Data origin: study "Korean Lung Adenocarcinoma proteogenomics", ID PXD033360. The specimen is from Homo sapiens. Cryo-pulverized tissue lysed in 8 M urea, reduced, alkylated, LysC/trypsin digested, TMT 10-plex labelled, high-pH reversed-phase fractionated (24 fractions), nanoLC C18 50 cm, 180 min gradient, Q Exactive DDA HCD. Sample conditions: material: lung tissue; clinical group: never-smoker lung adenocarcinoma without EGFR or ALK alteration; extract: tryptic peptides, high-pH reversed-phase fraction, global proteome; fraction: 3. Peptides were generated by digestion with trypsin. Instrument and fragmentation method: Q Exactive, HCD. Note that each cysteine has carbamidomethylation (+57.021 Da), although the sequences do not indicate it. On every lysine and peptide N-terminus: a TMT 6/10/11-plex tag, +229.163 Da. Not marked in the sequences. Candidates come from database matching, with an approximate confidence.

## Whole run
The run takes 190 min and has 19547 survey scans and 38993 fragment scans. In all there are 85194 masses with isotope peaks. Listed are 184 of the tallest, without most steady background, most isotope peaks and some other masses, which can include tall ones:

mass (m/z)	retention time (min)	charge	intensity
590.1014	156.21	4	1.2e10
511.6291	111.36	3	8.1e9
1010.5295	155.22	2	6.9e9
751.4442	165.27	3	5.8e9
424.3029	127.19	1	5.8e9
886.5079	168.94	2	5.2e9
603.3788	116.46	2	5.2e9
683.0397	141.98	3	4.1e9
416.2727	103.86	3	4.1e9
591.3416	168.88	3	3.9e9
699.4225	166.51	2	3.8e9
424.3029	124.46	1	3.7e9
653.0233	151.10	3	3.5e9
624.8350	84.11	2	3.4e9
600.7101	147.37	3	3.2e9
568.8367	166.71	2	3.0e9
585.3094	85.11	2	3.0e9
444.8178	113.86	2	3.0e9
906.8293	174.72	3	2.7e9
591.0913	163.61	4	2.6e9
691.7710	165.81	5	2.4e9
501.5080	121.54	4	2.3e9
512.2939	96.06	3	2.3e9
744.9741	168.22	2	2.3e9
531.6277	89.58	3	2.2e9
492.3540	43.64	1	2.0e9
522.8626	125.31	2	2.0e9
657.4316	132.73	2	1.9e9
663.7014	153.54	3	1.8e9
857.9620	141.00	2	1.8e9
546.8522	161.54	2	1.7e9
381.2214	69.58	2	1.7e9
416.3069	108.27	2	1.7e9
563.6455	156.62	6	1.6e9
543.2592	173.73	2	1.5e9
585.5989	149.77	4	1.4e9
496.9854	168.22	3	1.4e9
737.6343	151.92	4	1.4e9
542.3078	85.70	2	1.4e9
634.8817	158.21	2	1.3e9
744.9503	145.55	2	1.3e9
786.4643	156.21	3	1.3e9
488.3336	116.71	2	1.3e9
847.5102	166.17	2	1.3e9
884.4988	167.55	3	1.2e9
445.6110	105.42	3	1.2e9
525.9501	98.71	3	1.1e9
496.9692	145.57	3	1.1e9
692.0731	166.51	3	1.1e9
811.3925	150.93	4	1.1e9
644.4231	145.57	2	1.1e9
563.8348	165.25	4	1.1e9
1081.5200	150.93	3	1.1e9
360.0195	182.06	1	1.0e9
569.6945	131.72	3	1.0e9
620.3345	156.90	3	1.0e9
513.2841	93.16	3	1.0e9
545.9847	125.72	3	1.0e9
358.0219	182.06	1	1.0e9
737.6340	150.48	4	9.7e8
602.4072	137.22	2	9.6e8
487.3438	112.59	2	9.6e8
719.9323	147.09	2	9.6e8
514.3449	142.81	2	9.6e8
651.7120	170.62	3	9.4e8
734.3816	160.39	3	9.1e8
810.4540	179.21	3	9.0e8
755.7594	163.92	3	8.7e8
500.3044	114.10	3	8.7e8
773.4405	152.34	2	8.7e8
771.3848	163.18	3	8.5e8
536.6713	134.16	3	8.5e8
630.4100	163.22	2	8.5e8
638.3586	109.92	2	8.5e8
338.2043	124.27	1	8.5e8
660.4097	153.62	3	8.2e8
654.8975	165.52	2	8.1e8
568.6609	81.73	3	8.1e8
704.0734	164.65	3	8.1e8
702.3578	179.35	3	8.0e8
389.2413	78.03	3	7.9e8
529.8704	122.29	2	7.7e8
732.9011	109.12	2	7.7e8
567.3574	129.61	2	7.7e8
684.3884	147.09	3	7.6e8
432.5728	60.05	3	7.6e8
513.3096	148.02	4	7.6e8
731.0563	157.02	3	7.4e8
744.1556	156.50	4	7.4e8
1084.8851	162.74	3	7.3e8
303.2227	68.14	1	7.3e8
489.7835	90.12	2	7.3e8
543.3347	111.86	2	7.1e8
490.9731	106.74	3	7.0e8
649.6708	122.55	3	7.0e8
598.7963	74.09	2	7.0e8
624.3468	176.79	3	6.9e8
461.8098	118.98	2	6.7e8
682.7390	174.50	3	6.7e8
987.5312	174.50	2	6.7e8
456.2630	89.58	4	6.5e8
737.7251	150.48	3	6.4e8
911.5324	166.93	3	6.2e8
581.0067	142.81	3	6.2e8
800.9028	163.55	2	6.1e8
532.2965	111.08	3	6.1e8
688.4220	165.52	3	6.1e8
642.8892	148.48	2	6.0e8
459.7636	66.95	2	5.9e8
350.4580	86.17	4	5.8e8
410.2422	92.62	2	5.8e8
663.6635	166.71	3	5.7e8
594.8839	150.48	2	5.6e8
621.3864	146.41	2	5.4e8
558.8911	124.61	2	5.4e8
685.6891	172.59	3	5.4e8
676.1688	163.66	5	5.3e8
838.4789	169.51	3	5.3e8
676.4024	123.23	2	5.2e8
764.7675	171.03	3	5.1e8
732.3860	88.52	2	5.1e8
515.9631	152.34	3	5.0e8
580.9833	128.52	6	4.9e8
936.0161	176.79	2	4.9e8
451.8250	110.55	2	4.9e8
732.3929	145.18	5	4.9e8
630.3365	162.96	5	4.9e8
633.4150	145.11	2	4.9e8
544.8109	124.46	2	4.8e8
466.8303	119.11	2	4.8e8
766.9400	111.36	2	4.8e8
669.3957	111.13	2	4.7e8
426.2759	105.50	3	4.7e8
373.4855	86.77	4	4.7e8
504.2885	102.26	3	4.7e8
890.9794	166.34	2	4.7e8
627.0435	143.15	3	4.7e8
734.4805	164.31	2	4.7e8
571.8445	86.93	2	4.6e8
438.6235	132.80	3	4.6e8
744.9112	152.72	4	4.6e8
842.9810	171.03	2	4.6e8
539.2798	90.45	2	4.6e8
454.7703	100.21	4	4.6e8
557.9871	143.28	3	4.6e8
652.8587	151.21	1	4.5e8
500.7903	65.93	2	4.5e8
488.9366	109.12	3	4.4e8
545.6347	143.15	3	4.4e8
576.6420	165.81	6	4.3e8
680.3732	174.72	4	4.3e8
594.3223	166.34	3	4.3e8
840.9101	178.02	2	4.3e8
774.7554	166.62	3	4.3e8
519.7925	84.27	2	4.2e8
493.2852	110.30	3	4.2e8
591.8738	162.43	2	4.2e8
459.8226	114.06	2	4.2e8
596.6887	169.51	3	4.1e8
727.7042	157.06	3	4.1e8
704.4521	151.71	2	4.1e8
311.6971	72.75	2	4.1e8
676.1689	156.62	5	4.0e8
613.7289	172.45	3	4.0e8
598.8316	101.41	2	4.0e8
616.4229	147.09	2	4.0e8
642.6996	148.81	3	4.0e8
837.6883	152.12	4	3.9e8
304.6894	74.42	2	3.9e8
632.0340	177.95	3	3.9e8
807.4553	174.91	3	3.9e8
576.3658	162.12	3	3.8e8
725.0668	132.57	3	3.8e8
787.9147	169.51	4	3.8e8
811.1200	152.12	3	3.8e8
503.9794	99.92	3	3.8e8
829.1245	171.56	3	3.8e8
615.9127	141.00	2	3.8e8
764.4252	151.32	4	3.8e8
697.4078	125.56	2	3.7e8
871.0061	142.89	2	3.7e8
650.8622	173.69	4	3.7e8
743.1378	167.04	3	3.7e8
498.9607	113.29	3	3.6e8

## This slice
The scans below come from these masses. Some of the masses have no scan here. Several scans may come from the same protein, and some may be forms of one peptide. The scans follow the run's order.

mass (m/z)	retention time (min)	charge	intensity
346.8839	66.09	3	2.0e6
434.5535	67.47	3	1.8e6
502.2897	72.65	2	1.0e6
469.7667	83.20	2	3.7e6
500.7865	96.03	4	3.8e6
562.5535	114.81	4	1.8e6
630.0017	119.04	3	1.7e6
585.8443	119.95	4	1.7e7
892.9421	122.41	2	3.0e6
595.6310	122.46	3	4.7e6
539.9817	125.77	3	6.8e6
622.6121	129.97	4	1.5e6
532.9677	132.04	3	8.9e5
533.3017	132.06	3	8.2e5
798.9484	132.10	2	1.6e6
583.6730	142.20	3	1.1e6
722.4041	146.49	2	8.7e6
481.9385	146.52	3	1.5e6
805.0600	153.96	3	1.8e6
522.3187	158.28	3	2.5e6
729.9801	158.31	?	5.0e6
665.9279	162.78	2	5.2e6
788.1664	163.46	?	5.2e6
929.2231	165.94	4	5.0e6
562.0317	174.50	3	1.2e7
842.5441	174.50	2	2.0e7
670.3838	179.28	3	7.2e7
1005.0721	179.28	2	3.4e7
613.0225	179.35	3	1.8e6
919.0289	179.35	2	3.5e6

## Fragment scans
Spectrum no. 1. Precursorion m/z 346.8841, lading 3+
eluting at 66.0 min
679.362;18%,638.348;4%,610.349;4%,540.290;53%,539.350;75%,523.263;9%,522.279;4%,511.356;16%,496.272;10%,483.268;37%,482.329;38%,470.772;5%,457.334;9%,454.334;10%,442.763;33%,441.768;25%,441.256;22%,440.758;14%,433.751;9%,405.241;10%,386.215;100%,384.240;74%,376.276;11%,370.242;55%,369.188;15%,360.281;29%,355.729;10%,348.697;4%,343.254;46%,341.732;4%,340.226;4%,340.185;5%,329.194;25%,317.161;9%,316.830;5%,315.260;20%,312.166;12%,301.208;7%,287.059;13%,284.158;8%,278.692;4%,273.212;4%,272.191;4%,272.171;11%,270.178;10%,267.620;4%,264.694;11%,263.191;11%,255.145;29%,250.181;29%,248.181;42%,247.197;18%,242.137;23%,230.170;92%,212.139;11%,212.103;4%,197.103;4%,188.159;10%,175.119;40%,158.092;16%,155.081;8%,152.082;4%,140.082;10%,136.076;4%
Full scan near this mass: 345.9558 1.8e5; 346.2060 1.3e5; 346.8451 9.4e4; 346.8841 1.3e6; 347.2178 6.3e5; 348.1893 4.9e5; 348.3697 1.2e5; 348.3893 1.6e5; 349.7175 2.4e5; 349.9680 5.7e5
Peptide candidates:
* LRGPGGPR - 99%
Interpreted peaks: 175.119: y1 +R; 272.171: y2 +P; 329.194: y3 +G; 386.215: y4 +G; 483.268: y5 +P; 242.137: y5++; 540.290: y6 +G; 348.697: y7++ +R; 343.254: b1 +L; 250.181: b2++ +R; 278.692: b3++ +G; 355.729: b5++ +PG; 384.240: b6++ +G; 158.092: y1-NH3; 255.145: y2-NH3; 312.166: y3-NH3; 369.188: y4-NH3; 523.263: y6-NH3; 679.362: y7-NH3; 340.185: y7-NH3++; 482.329: b2-NH3; 539.350: b3-NH3; 270.178: b3-NH3++; 315.260: a1; 155.081: internal GP; 212.103: internal GPG; 230.170: cleaved tag

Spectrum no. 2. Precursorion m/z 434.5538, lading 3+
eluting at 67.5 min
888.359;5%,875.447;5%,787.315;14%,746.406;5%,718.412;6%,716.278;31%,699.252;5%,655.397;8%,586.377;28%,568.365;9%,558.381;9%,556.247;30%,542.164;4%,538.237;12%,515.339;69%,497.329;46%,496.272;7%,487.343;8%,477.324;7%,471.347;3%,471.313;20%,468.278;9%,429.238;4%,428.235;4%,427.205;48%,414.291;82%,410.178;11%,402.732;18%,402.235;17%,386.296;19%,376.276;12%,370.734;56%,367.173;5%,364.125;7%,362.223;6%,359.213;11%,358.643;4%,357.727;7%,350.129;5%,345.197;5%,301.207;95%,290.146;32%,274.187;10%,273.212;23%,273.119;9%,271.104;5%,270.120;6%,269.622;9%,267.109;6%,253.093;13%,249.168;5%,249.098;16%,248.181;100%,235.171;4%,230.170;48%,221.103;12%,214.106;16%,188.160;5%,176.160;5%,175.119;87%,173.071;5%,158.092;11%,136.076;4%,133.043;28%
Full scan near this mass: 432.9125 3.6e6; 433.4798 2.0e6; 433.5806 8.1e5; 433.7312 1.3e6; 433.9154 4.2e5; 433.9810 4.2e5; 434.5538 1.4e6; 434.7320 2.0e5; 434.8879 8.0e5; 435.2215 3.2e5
Peptide candidates:
* ALTACEHDR - 99%
Interpreted peaks: 175.119: y1 +R; 290.146: y2 +D; 427.205: y3 +H; 214.106: y3++; 556.247: y4 +E; 716.278: y5 +C; 358.643: y5++; 787.315: y6 +A; 888.359: y7 +T; 301.207: b1 +A; 414.291: b2 +L; 515.339: b3 +T; 586.377: b4 +A; 746.406: b5 +C; 875.447: b6 +E; 158.092: y1-NH3; 273.119: y2-NH3; 410.178: y3-NH3; 538.237: y4-H2O; 269.622: y4-H2O++; 699.252: y5-NH3; 350.129: y5-NH3++; 497.329: b3-H2O; 568.365: b4-H2O; 273.212: a1; 386.296: a2; 487.343: a3; 558.381: a4; 718.412: a5; 249.098: internal EH-H2O; 253.093: internal HD; 267.109: internal EH; 542.164: internal CEHD; 133.043: imm(C(cam)); 230.170: cleaved tag

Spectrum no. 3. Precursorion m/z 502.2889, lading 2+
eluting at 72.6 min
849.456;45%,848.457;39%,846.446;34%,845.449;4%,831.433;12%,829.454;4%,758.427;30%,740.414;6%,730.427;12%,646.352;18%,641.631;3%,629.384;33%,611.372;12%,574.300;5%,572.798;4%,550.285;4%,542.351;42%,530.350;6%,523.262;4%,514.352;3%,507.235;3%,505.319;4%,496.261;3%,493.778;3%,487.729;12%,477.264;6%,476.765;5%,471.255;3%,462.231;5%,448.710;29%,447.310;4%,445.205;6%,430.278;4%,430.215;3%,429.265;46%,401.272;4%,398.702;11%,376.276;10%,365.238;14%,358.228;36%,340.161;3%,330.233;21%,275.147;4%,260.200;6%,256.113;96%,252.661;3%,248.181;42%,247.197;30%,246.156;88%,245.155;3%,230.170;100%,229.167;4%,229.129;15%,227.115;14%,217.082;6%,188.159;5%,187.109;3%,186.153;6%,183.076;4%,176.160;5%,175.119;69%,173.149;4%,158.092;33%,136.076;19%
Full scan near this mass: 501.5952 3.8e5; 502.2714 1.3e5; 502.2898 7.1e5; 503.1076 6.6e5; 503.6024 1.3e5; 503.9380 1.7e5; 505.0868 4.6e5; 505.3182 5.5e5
Peptide candidates:
* QALSEAR - 99%
Interpreted peaks: 175.119: y1 +R; 246.156: y2 +A; 462.231: y4 +SE; 646.352: y6 +AL; 358.228: b1 +Q; 429.265: b2 +A; 542.351: b3 +L; 629.384: b4 +S; 758.427: b5 +E; 158.092: y1-NH3; 229.129: y2-NH3; 445.205: y4-NH3; 611.372: b4-H2O; 740.414: b5-H2O; 330.233: a1; 401.272: a2; 514.352: a3; 730.427: a5; 493.778: p-NH3++; 217.082: internal SE; 230.170: cleaved tag

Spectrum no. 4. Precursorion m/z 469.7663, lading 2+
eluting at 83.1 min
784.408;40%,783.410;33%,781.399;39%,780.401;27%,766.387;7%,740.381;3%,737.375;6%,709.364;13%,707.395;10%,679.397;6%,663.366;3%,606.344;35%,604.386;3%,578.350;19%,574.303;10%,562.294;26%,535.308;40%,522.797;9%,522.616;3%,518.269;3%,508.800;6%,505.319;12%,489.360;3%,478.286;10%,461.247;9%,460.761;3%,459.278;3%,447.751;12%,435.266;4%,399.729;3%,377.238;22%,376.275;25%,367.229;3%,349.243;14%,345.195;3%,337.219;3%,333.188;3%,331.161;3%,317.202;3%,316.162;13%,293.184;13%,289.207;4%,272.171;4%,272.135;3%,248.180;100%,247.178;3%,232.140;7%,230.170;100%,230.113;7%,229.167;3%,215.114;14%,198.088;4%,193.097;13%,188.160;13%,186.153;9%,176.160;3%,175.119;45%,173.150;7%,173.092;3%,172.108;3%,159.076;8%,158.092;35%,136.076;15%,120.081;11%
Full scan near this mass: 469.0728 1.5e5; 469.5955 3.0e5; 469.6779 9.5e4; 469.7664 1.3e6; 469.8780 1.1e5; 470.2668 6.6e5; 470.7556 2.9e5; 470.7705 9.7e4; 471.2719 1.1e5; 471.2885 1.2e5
Peptide candidates:
* FTGATGR - 99%
Interpreted peaks: 175.119: y1 +R; 232.140: y2 +G; 333.188: y3 +T; 461.247: y5 +GA; 562.294: y6 +T; 377.238: b1 +F; 478.286: b2 +T; 535.308: b3 +G; 606.344: b4 +A; 707.395: b5 +T; 158.092: y1-NH3; 215.114: y2-NH3; 316.162: y3-NH3; 349.243: a1; 578.350: a4; 679.397: a5; 460.761: p-H2O++; 230.113: internal TGA; 331.161: internal TGAT; 120.081: imm(F); 230.170: cleaved tag

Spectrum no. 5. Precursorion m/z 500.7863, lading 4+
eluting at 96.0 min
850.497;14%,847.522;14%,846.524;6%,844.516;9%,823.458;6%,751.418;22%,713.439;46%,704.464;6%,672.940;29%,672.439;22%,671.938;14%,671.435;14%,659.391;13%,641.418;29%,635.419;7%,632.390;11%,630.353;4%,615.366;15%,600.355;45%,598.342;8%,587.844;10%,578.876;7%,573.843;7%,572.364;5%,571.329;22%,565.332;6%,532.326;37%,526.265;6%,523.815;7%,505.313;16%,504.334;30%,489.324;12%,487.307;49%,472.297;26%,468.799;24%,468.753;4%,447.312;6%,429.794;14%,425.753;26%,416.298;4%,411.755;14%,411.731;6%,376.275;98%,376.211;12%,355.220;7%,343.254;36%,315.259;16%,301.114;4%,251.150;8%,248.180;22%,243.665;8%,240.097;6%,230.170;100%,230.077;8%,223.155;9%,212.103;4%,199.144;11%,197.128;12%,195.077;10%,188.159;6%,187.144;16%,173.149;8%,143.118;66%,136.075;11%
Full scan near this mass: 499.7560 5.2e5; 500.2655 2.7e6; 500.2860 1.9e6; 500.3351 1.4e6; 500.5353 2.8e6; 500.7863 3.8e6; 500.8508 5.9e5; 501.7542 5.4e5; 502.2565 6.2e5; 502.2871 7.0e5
Peptide candidates:
* LEQLHIM(+15.99)QEQQK as its M+1 isotope - 90%
Interpreted peaks: 376.275: y1 +K; 504.334: y2 +Q; 632.390: y3 +Q; 343.254: b1 +L; 472.297: b2 +E; 600.355: b3 +Q; 713.439: b4 +L; 850.497: b5 +H; 425.753: b5++; 487.307: y2-NH3; 615.366: y3-NH3; 315.259: a1; 572.364: a3; 230.170: cleaved tag

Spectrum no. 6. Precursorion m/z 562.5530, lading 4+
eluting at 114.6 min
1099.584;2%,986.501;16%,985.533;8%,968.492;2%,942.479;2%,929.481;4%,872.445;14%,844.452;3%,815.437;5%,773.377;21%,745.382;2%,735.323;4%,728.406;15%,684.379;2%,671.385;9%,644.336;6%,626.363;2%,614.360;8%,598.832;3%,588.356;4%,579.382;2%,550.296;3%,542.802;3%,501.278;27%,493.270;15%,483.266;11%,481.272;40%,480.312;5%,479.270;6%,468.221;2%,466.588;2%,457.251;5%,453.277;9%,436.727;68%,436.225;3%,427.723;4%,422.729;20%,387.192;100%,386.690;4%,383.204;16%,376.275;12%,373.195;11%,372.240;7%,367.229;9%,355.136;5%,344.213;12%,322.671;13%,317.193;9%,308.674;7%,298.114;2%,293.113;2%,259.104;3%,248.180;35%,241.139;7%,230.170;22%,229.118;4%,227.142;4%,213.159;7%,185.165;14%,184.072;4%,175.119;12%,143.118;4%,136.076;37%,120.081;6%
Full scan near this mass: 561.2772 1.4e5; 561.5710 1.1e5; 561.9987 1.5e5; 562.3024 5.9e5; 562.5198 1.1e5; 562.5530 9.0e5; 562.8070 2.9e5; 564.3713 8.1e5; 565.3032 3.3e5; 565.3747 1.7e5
Peptide candidates:
* NHYEVLVLGGGSGGITM(+15.99)AAR - 90%
Interpreted peaks: 175.119: y1 +R; 317.193: y3 +AA; 344.213: b1 +N; 481.272: b2 +H; 241.139: b2++; 644.336: b3 +Y; 322.671: b3++; 773.377: b4 +E; 387.192: b4++; 872.445: b5 +V; 436.727: b5++; 985.533: b6 +L; 493.270: b6++; 542.802: b7++ +V; 501.278: y5-CH4SO; 614.360: y6-CH4SO; 671.385: y7-CH4SO; 728.406: y8-CH4SO; 815.437: y9-CH4SO; 929.481: y11-CH4SO; 986.501: y12-CH4SO; 1099.584: y13-CH4SO; 427.723: b5-H2O++; 453.277: a2; 745.382: a4; 844.452: a5; 185.165: internal VL-CO; 213.159: internal VL; 229.118: internal EV; 259.104: internal GGGS; 293.113: internal YE; 136.076: imm(Y); 230.170: cleaved tag

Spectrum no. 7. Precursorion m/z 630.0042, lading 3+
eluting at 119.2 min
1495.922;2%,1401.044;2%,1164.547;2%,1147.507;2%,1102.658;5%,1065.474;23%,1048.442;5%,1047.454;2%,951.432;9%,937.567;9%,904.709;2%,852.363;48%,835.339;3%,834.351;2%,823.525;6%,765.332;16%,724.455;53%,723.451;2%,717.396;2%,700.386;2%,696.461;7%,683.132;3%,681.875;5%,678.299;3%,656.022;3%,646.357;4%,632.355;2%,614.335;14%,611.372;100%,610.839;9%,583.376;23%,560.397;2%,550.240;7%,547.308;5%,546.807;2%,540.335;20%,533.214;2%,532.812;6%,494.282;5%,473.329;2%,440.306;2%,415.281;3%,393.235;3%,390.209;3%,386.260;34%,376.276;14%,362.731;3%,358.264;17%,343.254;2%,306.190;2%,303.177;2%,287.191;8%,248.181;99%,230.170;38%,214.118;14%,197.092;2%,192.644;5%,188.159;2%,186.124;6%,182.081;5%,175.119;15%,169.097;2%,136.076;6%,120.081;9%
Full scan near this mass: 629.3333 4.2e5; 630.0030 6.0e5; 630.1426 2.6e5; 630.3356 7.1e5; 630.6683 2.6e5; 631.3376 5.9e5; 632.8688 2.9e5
Peptide candidates:
* GVPGAIVNVSSQCSQR - 99%
Interpreted peaks: 175.119: y1 +R; 303.177: y2 +Q; 390.209: y3 +S; 550.240: y4 +C; 678.299: y5 +Q; 765.332: y6 +S; 852.363: y7 +S; 951.432: y8 +V; 1065.474: y9 +N; 1164.547: y10 +V; 287.191: b1 +G; 386.260: b2 +V; 540.335: b4 +PG; 611.372: b5 +A; 724.455: b6 +I; 823.525: b7 +V; 937.567: b8 +N; 533.214: y4-NH3; 834.351: y7-H2O; 835.339: y7-NH3; 1047.454: y9-H2O; 1048.442: y9-NH3; 1147.507: y10-NH3; 358.264: a2; 583.376: a5; 696.461: a6; 186.124: internal VN-CO; 214.118: internal VN; 230.170: cleaved tag

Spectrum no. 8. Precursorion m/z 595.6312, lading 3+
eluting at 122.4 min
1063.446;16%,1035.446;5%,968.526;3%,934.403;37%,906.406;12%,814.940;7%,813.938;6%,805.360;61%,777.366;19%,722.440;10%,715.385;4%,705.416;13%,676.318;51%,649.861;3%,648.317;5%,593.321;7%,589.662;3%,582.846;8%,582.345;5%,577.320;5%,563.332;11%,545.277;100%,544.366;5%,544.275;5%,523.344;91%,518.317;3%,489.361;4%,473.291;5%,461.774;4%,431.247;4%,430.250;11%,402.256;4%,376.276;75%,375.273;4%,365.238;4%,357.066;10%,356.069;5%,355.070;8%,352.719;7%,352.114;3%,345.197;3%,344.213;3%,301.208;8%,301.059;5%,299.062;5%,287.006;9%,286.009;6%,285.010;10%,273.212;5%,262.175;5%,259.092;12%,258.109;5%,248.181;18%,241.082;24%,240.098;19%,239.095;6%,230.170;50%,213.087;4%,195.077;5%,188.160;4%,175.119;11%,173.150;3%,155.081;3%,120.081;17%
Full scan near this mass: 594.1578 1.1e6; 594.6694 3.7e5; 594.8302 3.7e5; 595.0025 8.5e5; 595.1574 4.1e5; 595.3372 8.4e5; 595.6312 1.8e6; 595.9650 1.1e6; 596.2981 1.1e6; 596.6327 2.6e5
Peptide candidates:
* AEDMEEEQAFK - 99%
Interpreted peaks: 376.276: y1 +K; 523.344: y2 +F; 262.175: y2++; 722.440: y4 +QA; 301.208: b1 +A; 430.250: b2 +E; 545.277: b3 +D; 676.318: b4 +M; 805.360: b5 +E; 934.403: b6 +E; 1063.446: b7 +E; 705.416: y4-NH3; 273.212: a1; 402.256: a2; 777.366: a5; 906.406: a6; 1035.446: a7; 240.098: internal EQ-H2O; 241.082: internal EE-H2O; 258.109: internal EQ; 259.092: internal EE; 120.081: imm(F); 230.170: cleaved tag

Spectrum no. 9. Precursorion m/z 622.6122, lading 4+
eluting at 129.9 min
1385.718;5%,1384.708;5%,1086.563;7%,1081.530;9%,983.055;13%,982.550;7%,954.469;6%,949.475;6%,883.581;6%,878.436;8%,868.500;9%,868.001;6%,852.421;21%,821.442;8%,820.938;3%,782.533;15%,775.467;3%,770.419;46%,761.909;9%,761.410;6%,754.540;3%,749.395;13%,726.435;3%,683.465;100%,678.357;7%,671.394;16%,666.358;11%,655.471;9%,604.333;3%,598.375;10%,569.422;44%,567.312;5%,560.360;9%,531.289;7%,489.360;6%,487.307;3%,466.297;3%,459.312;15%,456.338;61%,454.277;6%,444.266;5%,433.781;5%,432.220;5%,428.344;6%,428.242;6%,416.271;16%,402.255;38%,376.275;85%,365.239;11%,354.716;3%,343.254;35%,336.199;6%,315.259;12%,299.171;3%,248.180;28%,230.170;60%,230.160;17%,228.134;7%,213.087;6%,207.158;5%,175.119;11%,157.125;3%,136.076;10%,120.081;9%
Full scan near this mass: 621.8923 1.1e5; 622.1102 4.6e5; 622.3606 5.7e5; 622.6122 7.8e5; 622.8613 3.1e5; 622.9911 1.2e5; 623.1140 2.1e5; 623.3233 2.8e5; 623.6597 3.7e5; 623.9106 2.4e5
Peptide candidates:
* LLLNVTPTVRPDADQM(+15.99)TK as its M+1 isotope - 75%
Interpreted peaks: 376.275: y1 +K; 343.254: b1 +L; 456.338: b2 +L; 569.422: b3 +L; 683.465: b4 +N; 782.533: b5 +V; 883.581: b6 +T; 868.001: b14++; 459.312: y2-H2O; 230.160: y2-H2O++; 560.360: y3-CH4SO; 1086.563: y8-CH4SO; 315.259: a1; 428.344: a2; 655.471: a4; 754.540: a5; 213.087: internal PD; 228.134: internal LN; 454.277: internal PTVR; 666.358: internal PTVRPD; 230.170: cleaved tag; 868.500: b14++ 13C

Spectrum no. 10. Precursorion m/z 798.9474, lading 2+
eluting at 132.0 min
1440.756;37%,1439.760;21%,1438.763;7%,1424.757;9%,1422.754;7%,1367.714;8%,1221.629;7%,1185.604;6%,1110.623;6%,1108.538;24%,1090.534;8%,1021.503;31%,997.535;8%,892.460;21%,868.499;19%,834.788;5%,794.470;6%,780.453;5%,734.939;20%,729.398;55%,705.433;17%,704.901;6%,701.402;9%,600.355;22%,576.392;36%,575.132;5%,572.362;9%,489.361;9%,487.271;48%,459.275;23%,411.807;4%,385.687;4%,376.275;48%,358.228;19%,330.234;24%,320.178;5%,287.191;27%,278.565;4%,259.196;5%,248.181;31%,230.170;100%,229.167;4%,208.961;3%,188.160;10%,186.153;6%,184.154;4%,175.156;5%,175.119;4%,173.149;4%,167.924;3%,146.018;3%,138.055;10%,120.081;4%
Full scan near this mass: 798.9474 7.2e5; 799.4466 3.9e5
Peptide candidates:
* GAELEYESLK - 99%
Interpreted peaks: 376.275: y1 +K; 489.361: y2 +L; 576.392: y3 +S; 705.433: y4 +E; 868.499: y5 +Y; 997.535: y6 +E; 1110.623: y7 +L; 287.191: b1 +G; 358.228: b2 +A; 487.271: b3 +E; 600.355: b4 +L; 729.398: b5 +E; 892.460: b6 +Y; 1021.503: b7 +E; 1108.538: b8 +S; 1221.629: b9 +L; 1090.534: b8-H2O; 259.196: a1; 330.234: a2; 459.275: a3; 572.362: a4; 701.402: a5; 230.170: cleaved tag

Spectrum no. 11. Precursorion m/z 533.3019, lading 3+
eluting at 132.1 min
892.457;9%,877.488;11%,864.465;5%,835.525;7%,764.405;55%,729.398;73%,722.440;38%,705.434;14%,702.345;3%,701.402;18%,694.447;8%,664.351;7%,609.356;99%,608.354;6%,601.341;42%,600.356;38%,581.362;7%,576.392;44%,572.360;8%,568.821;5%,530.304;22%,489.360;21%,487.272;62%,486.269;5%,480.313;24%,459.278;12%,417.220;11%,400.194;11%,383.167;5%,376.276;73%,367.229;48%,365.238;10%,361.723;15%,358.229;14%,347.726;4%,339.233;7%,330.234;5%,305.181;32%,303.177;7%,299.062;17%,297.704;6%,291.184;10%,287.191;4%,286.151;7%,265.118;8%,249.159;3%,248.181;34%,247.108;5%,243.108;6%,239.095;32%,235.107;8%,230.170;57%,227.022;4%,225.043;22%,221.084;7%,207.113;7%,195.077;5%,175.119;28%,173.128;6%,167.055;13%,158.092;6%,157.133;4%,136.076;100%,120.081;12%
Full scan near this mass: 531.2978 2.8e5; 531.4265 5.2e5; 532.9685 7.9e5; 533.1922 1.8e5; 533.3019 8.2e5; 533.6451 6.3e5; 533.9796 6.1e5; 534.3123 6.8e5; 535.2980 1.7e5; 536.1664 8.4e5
Peptide candidates:
* GAELEYESLK as its M+1 isotope - 99%
Interpreted peaks: 376.276: y1 +K; 489.360: y2 +L; 576.392: y3 +S; 705.434: y4 +E; 287.191: b1 +G; 358.229: b2 +A; 487.272: b3 +E; 600.356: b4 +L; 729.398: b5 +E; 892.457: b6 +Y; 330.234: a2; 459.278: a3; 572.360: a4; 701.402: a5; 864.465: a6; 136.076: imm(Y); 230.170: cleaved tag

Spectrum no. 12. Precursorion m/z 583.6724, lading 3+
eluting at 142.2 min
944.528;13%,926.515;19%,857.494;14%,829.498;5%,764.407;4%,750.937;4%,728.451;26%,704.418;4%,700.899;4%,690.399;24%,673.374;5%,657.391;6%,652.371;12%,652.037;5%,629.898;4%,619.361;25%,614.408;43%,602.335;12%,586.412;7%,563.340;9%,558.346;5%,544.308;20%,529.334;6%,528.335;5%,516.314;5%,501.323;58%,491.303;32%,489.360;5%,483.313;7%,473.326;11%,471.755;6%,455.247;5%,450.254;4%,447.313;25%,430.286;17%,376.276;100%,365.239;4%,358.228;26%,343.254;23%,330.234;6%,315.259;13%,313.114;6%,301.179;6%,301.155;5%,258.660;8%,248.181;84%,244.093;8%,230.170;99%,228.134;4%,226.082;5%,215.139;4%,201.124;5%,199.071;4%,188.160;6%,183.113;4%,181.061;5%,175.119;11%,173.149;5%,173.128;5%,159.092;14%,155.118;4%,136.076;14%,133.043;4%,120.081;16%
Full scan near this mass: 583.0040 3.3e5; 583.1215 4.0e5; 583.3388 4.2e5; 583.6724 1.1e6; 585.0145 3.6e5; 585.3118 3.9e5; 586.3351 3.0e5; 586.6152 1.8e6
Peptide candidates:
* LSALNESLAQDK as its M+2 isotope - 99%
Interpreted peaks: 376.276: y1 +K; 491.303: y2 +D; 619.361: y3 +Q; 690.399: y4 +A; 343.254: b1 +L; 430.286: b2 +S; 501.323: b3 +A; 614.408: b4 +L; 728.451: b5 +N; 857.494: b6 +E; 944.528: b7 +S; 602.335: y3-NH3; 301.179: y3-H2O++; 673.374: y4-NH3; 483.313: b3-H2O; 926.515: b7-H2O; 315.259: a1; 473.326: a3; 586.412: a4; 829.498: a6; 173.128: internal SL-CO; 183.113: internal SL-H2O; 201.124: internal SL; 226.082: internal NE-H2O; 228.134: internal LN; 244.093: internal NE; 230.170: cleaved tag

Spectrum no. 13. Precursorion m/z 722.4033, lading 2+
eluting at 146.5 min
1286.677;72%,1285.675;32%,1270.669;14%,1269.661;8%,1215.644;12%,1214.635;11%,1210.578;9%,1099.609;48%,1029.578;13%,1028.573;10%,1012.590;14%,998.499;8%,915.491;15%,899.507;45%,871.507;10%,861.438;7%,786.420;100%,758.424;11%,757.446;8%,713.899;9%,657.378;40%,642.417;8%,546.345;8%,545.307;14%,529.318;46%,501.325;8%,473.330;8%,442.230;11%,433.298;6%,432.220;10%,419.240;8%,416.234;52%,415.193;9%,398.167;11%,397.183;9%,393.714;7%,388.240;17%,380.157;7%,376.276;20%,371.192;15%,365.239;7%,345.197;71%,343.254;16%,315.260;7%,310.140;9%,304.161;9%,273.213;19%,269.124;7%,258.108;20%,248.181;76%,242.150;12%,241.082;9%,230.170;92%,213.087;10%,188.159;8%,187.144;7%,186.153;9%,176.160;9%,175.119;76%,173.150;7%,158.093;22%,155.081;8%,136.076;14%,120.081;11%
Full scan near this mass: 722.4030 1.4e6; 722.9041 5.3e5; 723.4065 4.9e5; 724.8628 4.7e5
Peptide candidates:
* DALQEIIQER - 99%
Interpreted peaks: 175.119: y1 +R; 304.161: y2 +E; 432.220: y3 +Q; 545.307: y4 +I; 915.491: y7 +QEI; 1028.573: y8 +L; 1099.609: y9 +A; 345.197: b1 +D; 416.234: b2 +A; 529.318: b3 +L; 657.378: b4 +Q; 786.420: b5 +E; 899.507: b6 +I; 1012.590: b7 +I; 158.093: y1-NH3; 415.193: y3-NH3; 388.240: a2; 501.325: a3; 758.424: a5; 871.507: a6; 242.150: internal LQ; 258.108: internal QE; 371.192: internal LQE; 442.230: internal ALQE; 230.170: cleaved tag; 1029.578: y8 13C

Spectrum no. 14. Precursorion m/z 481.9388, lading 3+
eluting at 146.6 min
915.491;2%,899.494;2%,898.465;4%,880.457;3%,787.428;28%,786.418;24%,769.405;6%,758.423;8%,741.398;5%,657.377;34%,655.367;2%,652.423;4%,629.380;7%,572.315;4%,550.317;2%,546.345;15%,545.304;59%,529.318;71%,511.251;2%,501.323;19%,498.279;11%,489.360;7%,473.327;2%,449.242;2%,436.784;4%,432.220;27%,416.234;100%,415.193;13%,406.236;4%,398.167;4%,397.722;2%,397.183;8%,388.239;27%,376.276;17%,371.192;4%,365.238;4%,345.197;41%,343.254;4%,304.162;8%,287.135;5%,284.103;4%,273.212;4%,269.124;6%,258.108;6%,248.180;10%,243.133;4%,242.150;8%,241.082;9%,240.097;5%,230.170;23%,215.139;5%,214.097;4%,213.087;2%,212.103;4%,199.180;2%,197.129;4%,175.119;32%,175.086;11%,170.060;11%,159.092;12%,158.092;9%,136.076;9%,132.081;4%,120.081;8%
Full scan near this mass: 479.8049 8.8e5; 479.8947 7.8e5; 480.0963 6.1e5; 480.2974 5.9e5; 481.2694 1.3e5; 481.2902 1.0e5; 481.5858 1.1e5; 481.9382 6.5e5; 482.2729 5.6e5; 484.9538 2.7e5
The same neutral mass as scan 13, in a different charge state and at about the same time. Shared peaks include scan 13's b3, b4, b5, y1, y2, y3, y4 and y7.
Peptide candidates:
* DALQEIIQER - 99%
Interpreted peaks: 175.119: y1 +R; 304.162: y2 +E; 432.220: y3 +Q; 545.304: y4 +I; 787.428: y6 +EI; 915.491: y7 +Q; 345.197: b1 +D; 416.234: b2 +A; 529.318: b3 +L; 657.377: b4 +Q; 786.418: b5 +E; 158.092: y1-NH3; 287.135: y2-NH3; 415.193: y3-NH3; 898.465: y7-NH3; 449.242: y7-H2O++; 388.239: a2; 501.323: a3; 629.380: a4; 758.423: a5; 215.139: internal EI-CO; 240.097: internal QE-H2O; 242.150: internal LQ; 243.133: internal EI; 258.108: internal QE; 371.192: internal LQE; 230.170: cleaved tag

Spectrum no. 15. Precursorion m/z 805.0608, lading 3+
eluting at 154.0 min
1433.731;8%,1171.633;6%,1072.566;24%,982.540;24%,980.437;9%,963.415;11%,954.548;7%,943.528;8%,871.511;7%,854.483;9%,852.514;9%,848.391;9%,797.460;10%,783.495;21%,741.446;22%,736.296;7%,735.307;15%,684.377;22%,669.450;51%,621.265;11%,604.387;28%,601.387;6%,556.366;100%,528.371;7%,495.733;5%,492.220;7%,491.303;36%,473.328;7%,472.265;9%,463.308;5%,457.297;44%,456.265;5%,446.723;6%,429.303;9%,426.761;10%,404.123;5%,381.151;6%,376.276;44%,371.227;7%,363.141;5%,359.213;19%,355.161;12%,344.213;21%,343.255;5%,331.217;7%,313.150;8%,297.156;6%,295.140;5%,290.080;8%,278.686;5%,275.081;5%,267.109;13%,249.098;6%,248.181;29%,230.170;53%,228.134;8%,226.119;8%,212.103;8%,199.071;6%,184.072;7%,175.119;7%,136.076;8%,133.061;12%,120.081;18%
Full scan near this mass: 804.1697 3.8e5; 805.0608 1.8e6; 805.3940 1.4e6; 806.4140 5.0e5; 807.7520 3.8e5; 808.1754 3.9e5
Peptide candidates:
* NLVINCEVFDPQEHENIN - 99%
Interpreted peaks: 133.061: y1 +N; 980.437: y8; 344.213: b1 +N; 457.297: b2 +L; 556.366: b3 +V; 669.450: b4 +I; 783.495: b5 +N; 943.528: b6 +C; 1072.566: b7 +E; 1171.633: b8 +V; 1433.731: b10 +FD; 228.134: y2-H2O; 963.415: y8-NH3; 429.303: a2; 528.371: a3; 355.161: internal PQE; 363.141: internal HEN-H2O; 381.151: internal HEN; 404.123: internal NCE; 492.220: internal PQEH; 621.265: internal PQEHE; 735.307: internal PQEHEN; 120.081: imm(F); 230.170: cleaved tag

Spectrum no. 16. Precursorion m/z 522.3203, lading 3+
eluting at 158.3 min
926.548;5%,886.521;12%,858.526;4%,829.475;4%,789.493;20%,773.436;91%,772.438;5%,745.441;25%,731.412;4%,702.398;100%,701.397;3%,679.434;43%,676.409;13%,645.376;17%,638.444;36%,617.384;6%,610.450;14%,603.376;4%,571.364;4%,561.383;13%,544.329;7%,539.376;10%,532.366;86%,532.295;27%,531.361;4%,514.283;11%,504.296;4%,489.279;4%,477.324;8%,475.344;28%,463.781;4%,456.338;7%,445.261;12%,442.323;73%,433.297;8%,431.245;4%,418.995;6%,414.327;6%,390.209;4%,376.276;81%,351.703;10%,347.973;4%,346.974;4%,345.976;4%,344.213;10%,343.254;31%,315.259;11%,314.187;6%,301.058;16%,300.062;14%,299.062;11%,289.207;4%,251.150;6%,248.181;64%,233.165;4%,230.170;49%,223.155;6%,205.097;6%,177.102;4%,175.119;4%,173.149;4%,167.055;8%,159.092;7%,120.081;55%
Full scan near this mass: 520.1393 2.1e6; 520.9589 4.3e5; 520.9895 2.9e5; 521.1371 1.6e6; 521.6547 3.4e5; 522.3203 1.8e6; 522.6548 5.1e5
Peptide candidates:
* NTSLGAIFGVK - 99%
Interpreted peaks: 376.276: y1 +K; 475.344: y2 +V; 532.366: y3 +G; 679.434: y4 +F; 344.213: b1 +N; 445.261: b2 +T; 532.295: b3 +S; 645.376: b4 +L; 702.398: b5 +G; 773.436: b6 +A; 886.521: b7 +I; 514.283: b3-H2O; 504.296: a3; 617.384: a4; 745.441: a6; 858.526: a7; 177.102: internal FG-CO; 205.097: internal FG; 120.081: imm(F); 230.170: cleaved tag

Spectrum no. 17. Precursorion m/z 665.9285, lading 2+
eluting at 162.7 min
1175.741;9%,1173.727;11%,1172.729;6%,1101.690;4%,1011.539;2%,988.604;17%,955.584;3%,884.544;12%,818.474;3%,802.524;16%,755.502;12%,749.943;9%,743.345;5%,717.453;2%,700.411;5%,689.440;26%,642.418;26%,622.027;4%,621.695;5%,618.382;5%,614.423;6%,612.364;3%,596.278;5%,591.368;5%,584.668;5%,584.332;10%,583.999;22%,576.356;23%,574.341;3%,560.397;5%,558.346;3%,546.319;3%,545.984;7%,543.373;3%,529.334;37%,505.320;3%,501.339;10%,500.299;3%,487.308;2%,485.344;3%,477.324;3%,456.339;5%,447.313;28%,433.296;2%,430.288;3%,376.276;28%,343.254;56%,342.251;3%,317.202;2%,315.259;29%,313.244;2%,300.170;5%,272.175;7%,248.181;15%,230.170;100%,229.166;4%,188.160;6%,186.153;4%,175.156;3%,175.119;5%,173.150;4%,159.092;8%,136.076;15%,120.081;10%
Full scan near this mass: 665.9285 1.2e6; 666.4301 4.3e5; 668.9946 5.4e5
Peptide candidates:
* LWIIEAK - 99%
Interpreted peaks: 376.276: y1 +K; 447.313: y2 +A; 576.356: y3 +E; 689.440: y4 +I; 802.524: y5 +I; 988.604: y6 +W; 343.254: b1 +L; 529.334: b2 +W; 642.418: b3 +I; 755.502: b4 +I; 884.544: b5 +E; 955.584: b6 +A; 430.288: y2-NH3; 558.346: y3-H2O; 315.259: a1; 501.339: a2; 614.423: a3; 272.175: internal WI-CO; 300.170: internal WI; 159.092: imm(W); 230.170: cleaved tag

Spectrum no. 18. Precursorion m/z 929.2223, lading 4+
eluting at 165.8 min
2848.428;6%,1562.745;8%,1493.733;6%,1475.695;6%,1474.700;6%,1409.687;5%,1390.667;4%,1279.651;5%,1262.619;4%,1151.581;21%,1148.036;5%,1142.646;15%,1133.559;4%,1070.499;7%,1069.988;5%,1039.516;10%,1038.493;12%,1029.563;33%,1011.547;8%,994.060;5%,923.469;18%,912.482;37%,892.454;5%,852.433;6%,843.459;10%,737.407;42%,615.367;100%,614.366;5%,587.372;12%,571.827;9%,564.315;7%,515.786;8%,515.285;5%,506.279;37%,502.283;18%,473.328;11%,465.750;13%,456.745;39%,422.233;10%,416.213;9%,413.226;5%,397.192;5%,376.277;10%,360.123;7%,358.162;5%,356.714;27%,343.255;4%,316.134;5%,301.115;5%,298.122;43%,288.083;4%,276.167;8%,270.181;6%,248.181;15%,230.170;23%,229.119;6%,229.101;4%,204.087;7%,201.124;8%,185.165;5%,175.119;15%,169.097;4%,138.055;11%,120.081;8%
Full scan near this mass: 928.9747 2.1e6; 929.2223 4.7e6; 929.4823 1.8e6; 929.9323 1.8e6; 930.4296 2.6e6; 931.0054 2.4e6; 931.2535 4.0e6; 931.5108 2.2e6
Peptide candidates:
* ASNLPMSVIIVGVGGADFEAM(+15.99)EQLDADGGPLHTR as its M+1 isotope - 90%
Interpreted peaks: 175.119: y1 +R; 276.167: y2 +T; 413.226: y3 +H; 737.407: y7; 852.433: y8 +D; 923.469: y9 +A; 1038.493: y10 +D; 1151.581: y11 +L; 1279.651: y12 +Q; 502.283: b3 +ASN; 615.367: b4 +L; 843.459: b6 +PM; 1029.563: b8 +SV; 1142.646: b9 +I; 1262.619: y12-NH3; 1390.667: y13-H2O; 912.482: b7-H2O; 1011.547: b8-H2O; 587.372: a4; 201.124: internal LD-CO; 229.101: internal PM; 229.119: internal LD; 270.181: internal IVG; 298.122: internal PMS-H2O; 301.115: internal GGAD; 316.134: internal PMS; 120.081: imm(F); 230.170: cleaved tag

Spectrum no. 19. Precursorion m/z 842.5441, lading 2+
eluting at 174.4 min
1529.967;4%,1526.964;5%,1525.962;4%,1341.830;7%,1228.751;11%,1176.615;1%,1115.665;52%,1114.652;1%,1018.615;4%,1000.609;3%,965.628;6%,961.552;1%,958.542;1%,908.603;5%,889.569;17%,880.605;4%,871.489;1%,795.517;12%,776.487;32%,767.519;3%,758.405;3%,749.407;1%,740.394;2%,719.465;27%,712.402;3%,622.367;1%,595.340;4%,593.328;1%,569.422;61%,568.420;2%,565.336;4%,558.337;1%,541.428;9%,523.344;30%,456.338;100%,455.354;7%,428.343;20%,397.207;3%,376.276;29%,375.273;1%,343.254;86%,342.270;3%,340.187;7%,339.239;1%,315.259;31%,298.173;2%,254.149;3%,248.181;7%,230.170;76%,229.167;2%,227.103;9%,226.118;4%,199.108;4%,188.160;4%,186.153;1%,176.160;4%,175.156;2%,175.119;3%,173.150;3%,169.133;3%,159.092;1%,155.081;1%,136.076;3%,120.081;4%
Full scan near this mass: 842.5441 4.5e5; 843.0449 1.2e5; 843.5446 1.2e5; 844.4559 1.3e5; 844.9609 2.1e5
Peptide candidates:
* LILPELGPVFK - 99%
Interpreted peaks: 376.276: y1 +K; 523.344: y2 +F; 719.465: y4 +PV; 776.487: y5 +G; 889.569: y6 +L; 1018.615: y7 +E; 1115.665: y8 +P; 558.337: y8++; 1228.751: y9 +L; 1341.830: y10 +I; 343.254: b1 +L; 456.338: b2 +I; 569.422: b3 +L; 795.517: b5 +PE; 908.603: b6 +L; 965.628: b7 +G; 1000.609: y7-H2O; 315.259: a1; 428.343: a2; 541.428: a3; 767.519: a5; 880.605: a6; 155.081: internal GP; 199.108: internal PE-CO; 227.103: internal PE; 254.149: internal GPV; 340.187: internal LPE; 397.207: internal PELG; 593.328: internal PELGPV; 120.081: imm(F); 230.170: cleaved tag

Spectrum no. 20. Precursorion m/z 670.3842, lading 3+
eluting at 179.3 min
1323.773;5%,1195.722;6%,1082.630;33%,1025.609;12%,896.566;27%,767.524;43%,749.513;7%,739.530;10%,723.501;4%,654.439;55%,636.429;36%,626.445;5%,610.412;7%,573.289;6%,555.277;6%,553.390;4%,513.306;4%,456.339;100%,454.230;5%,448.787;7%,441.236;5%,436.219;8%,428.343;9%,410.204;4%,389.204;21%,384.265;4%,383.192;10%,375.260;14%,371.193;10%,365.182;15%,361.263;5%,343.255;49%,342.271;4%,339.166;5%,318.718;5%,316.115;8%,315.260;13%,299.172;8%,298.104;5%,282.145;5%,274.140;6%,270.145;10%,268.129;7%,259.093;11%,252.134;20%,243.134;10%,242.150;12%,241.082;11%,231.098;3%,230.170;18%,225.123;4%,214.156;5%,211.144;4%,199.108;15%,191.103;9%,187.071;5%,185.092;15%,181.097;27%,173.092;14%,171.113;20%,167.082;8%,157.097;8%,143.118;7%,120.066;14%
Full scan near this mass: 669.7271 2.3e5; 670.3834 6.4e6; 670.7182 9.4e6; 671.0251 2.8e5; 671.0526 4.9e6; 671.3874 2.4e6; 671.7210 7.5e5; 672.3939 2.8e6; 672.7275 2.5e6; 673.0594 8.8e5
Peptide candidates:
* IIPTLEEGLQLPSPTAT - 99%
Interpreted peaks: 120.066: y1 +T; 191.103: y2 +A; 389.204: y4 +PT; 573.289: y6 +PS; 343.255: b1 +I; 456.339: b2 +I; 553.390: b3 +P; 654.439: b4 +T; 767.524: b5 +L; 896.566: b6 +E; 1025.609: b7 +E; 1082.630: b8 +G; 1195.722: b9 +L; 1323.773: b10 +Q; 173.092: y2-H2O; 274.140: y3-H2O; 371.193: y4-H2O; 555.277: y6-H2O; 636.429: b4-H2O; 749.513: b5-H2O; 315.260: a1; 428.343: a2; 626.445: a4; 739.530: a5; 143.118: internal GL-CO; 157.097: internal PS-CO; 167.082: internal PS-H2O; 171.113: internal GL; 181.097: internal PT-H2O; 185.092: internal PS; 187.071: internal EG; 199.108: internal PT; 211.144: internal IP; 214.156: internal LQ-CO; 225.123: internal LE-H2O; 231.098: internal EE-CO; 241.082: internal EE-H2O; 242.150: internal LQ; 243.134: internal LE; 252.134: internal PTA-H2O; 259.093: internal EE; 270.145: internal PTA; 282.145: internal PSP; 298.104: internal EEG-H2O; 299.172: internal GLQ; 316.115: internal EEG; 383.192: internal PSPT; 441.236: internal PTLE; 454.230: internal PSPTA; 230.170: cleaved tag

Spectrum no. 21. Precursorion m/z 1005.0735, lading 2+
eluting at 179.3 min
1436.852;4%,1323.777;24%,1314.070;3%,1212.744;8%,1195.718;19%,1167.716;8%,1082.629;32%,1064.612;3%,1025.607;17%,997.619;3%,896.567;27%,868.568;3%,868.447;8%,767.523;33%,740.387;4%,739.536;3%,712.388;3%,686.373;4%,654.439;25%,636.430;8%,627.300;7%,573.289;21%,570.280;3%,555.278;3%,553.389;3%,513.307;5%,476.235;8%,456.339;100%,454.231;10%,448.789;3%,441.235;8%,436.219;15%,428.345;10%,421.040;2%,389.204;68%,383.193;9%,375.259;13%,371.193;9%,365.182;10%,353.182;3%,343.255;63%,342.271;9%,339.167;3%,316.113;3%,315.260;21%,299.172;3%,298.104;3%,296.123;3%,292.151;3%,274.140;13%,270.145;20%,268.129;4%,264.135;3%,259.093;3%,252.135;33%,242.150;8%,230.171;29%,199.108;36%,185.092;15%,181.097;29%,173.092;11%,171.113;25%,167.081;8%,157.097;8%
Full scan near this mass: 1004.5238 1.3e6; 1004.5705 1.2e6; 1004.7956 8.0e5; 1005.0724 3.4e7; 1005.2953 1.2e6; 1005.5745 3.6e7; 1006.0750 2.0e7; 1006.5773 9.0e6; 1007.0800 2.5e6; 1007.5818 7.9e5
Same neutral mass as scan 20, in a different charge state and at about the same time. The peaks in common include that scan's b5, b6, b7, b8, b9, b10, y4 and y6.
Peptide candidates:
* IIPTLEEGLQLPSPTAT - 99%
Interpreted peaks: 292.151: y3 +TAT; 389.204: y4 +P; 476.235: y5 +S; 573.289: y6 +P; 686.373: y7 +L; 343.255: b1 +I; 456.339: b2 +I; 553.389: b3 +P; 654.439: b4 +T; 767.523: b5 +L; 896.567: b6 +E; 1025.607: b7 +E; 1082.629: b8 +G; 1195.718: b9 +L; 1323.777: b10 +Q; 1436.852: b11 +L; 173.092: y2-H2O; 274.140: y3-H2O; 371.193: y4-H2O; 555.278: y6-H2O; 636.430: b4-H2O; 1064.612: b8-H2O; 315.260: a1; 428.345: a2; 868.568: a6; 997.619: a7; 1167.716: a9; 157.097: internal PS-CO; 167.081: internal PS-H2O; 171.113: internal GL; 181.097: internal PT-H2O; 185.092: internal PS; 199.108: internal PT; 242.150: internal LQ; 252.135: internal PTA-H2O; 259.093: internal EE; 270.145: internal PTA; 298.104: internal EEG-H2O; 299.172: internal GLQ; 316.113: internal EEG; 383.193: internal PSPT; 441.235: internal PTLE; 454.231: internal PSPTA; 570.280: internal PTLEE; 627.300: internal PTLEEG; 230.171: cleaved tag

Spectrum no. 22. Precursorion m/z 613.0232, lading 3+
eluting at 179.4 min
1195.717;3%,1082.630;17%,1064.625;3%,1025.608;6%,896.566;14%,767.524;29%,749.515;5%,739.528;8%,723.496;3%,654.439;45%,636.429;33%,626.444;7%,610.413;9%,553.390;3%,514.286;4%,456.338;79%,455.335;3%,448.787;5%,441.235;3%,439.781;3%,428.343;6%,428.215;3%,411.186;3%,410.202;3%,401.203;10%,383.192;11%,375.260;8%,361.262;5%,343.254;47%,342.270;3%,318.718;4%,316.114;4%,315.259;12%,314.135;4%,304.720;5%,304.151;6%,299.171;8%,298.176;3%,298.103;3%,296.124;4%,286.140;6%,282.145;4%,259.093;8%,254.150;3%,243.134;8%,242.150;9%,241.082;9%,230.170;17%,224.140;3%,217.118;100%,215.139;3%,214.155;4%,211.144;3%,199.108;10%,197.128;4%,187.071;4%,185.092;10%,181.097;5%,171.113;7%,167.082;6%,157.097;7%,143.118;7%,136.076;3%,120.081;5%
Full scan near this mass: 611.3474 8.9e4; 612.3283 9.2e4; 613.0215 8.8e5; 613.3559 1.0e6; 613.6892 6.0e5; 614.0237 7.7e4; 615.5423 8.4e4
Relative to scan 20, the neutral mass is about 172.08 Da lighter. The peaks in common include that scan's b2, b3, b4, b5, b6, b7, b8 and b9. Moved by the same mass: scan 20's y4 to 217.118 (y2 here), y6 to 401.203 (y4 here).
Peptide candidates:
* IIPTLEEGLQLPSPT - 99%
Interpreted peaks: 217.118: y2 +PT; 304.151: y3 +S; 401.203: y4 +P; 514.286: y5 +L; 343.254: b1 +I; 456.338: b2 +I; 553.390: b3 +P; 654.439: b4 +T; 767.524: b5 +L; 896.566: b6 +E; 1025.608: b7 +E; 1082.630: b8 +G; 1195.717: b9 +L; 199.108: y2-H2O; 286.140: y3-H2O; 383.192: y4-H2O; 636.429: b4-H2O; 749.515: b5-H2O; 1064.625: b8-H2O; 315.259: a1; 428.343: a2; 626.444: a4; 739.528: a5; 143.118: internal GL-CO; 157.097: internal PS-CO; 167.082: internal PS-H2O; 171.113: internal GL; 185.092: internal PS; 187.071: internal EG; 197.128: internal TL-H2O; 211.144: internal IP; 214.155: internal LQ-CO; 215.139: internal TL; 241.082: internal EE-H2O; 242.150: internal LQ; 243.134: internal LE; 259.093: internal EE; 282.145: internal PSP; 298.103: internal EEG-H2O; 298.176: internal LPS; 299.171: internal GLQ; 316.114: internal EEG; 428.215: internal EGLQ; 441.235: internal PTLE; 230.170: cleaved tag

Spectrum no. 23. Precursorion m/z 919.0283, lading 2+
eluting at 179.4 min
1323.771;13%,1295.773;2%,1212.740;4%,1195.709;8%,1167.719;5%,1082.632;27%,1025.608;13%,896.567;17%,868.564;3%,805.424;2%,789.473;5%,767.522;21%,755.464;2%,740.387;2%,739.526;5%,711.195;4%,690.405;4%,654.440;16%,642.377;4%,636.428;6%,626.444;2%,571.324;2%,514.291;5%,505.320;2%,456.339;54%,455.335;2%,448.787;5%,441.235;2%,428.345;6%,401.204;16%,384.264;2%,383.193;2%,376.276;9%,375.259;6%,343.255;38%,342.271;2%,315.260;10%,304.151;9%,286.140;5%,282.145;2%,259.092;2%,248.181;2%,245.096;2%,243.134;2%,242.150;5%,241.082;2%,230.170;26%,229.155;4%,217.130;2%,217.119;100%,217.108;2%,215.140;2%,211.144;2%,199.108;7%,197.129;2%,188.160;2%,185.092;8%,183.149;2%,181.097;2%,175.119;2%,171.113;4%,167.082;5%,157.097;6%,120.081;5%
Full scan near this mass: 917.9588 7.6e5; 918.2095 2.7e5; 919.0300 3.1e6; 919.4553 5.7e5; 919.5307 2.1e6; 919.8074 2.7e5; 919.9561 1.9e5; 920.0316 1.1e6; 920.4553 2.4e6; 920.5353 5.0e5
The same neutral mass as scan 22, in a different charge state and at about the same time. The peaks in common include that scan's b6, b7, b8, b9, y2, y3, y4 and y5.
Peptide candidates:
* IIPTLEEGLQLPSPT - 99%
Interpreted peaks: 217.119: y2 +PT; 304.151: y3 +S; 401.204: y4 +P; 514.291: y5 +L; 343.255: b1 +I; 456.339: b2 +I; 654.440: b4 +PT; 767.522: b5 +L; 896.567: b6 +E; 1025.608: b7 +E; 1082.632: b8 +G; 1195.709: b9 +L; 1323.771: b10 +Q; 199.108: y2-H2O; 286.140: y3-H2O; 383.193: y4-H2O; 636.428: b4-H2O; 315.260: a1; 428.345: a2; 626.444: a4; 739.526: a5; 1167.719: a9; 1295.773: a10; 157.097: internal PS-CO; 167.082: internal PS-H2O; 171.113: internal GL; 183.149: internal IP-CO; 185.092: internal PS; 197.129: internal TL-H2O; 211.144: internal IP; 215.140: internal TL; 241.082: internal EE-H2O; 242.150: internal LQ; 243.134: internal LE; 259.092: internal EE; 282.145: internal PSP; 441.235: internal PTLE; 230.170: cleaved tag

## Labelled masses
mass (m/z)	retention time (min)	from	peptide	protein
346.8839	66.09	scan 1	LRGPGGPR	G3BP1
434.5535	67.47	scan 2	ALTACEHDR	CROCC
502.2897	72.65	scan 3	QALSEAR	CROCC (or a close relative)
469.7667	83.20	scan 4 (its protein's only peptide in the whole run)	FTGATGR	YPEL5 (rests on one peptide)
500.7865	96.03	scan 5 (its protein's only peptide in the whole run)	LEQLHIM(+15.99)QEQQK as its M+1 isotope	SCYL2 (rests on one peptide)
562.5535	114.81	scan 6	NHYEVLVLGGGSGGITM(+15.99)AAR	SQOR
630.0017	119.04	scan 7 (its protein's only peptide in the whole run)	GVPGAIVNVSSQCSQR	DCXR (rests on one peptide)
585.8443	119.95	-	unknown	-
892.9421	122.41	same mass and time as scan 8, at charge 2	AEDMEEEQAFK	HNRNPK
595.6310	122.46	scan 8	AEDMEEEQAFK	HNRNPK
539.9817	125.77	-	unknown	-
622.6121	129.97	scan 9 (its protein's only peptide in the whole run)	LLLNVTPTVRPDADQM(+15.99)TK as its M+1 isotope (uncertain)	SCYL2, if the peptide is right (rests on one peptide)
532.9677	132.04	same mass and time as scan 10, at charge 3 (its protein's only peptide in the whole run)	GAELEYESLK	MYO5A (rests on one peptide)
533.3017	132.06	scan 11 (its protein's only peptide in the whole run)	GAELEYESLK as its M+1 isotope	MYO5A (rests on one peptide)
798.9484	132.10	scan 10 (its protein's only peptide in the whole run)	GAELEYESLK	MYO5A (rests on one peptide)
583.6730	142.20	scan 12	LSALNESLAQDK as its M+2 isotope	CROCC (or a close relative)
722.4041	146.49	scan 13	DALQEIIQER	SQOR
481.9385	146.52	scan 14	DALQEIIQER	SQOR
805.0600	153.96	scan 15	NLVINCEVFDPQEHENIN	HRG
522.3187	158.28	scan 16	NTSLGAIFGVK	SQOR
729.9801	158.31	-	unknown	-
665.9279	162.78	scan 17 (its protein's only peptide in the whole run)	LWIIEAK	RASAL2 (rests on one peptide)
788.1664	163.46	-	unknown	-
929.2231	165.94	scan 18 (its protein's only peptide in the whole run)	ASNLPMSVIIVGVGGADFEAM(+15.99)EQLDADGGPLHTR as its M+1 isotope	CPNE1 (rests on one peptide)
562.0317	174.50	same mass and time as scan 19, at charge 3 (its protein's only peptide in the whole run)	LILPELGPVFK	SCYL2 (rests on one peptide)
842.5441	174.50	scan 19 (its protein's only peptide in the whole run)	LILPELGPVFK	SCYL2 (rests on one peptide)
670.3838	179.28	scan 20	IIPTLEEGLQLPSPTAT	HNRNPK
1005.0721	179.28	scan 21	IIPTLEEGLQLPSPTAT	HNRNPK
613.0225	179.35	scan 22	IIPTLEEGLQLPSPT	HNRNPK
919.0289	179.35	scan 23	IIPTLEEGLQLPSPT	HNRNPK

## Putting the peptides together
- Scans 2, 3 and 12: 3 peptides of Rootletin (CROCC, Q5TZA2). These scans cover residues 741-752, 1755-1763 and 1775-1781 of its 2017 residues. 2 of the peptides could also come from a close relative.
- Scans 5 and 19: 2 peptides of SCY1-like protein 2 (SCYL2, Q6P3W7). These scans cover residues 408-418 and 610-621 of its 929 residues. Scan 9 may belong here too.
- Scans 6, 13, 14 and 16: 3 peptides of Sulfide:quinone oxidoreductase, mitochondrial (SQOR, Q9Y6N5). These scans cover residues 42-61, 230-240 and 244-253 of its 450 residues.
- Scans 8, 20, 21, 22 and 23: 3 peptides of Heterogeneous nuclear ribonucleoprotein K (HNRNPK, P61978). These scans cover residues 24-34 and 104-120 of its 463 residues.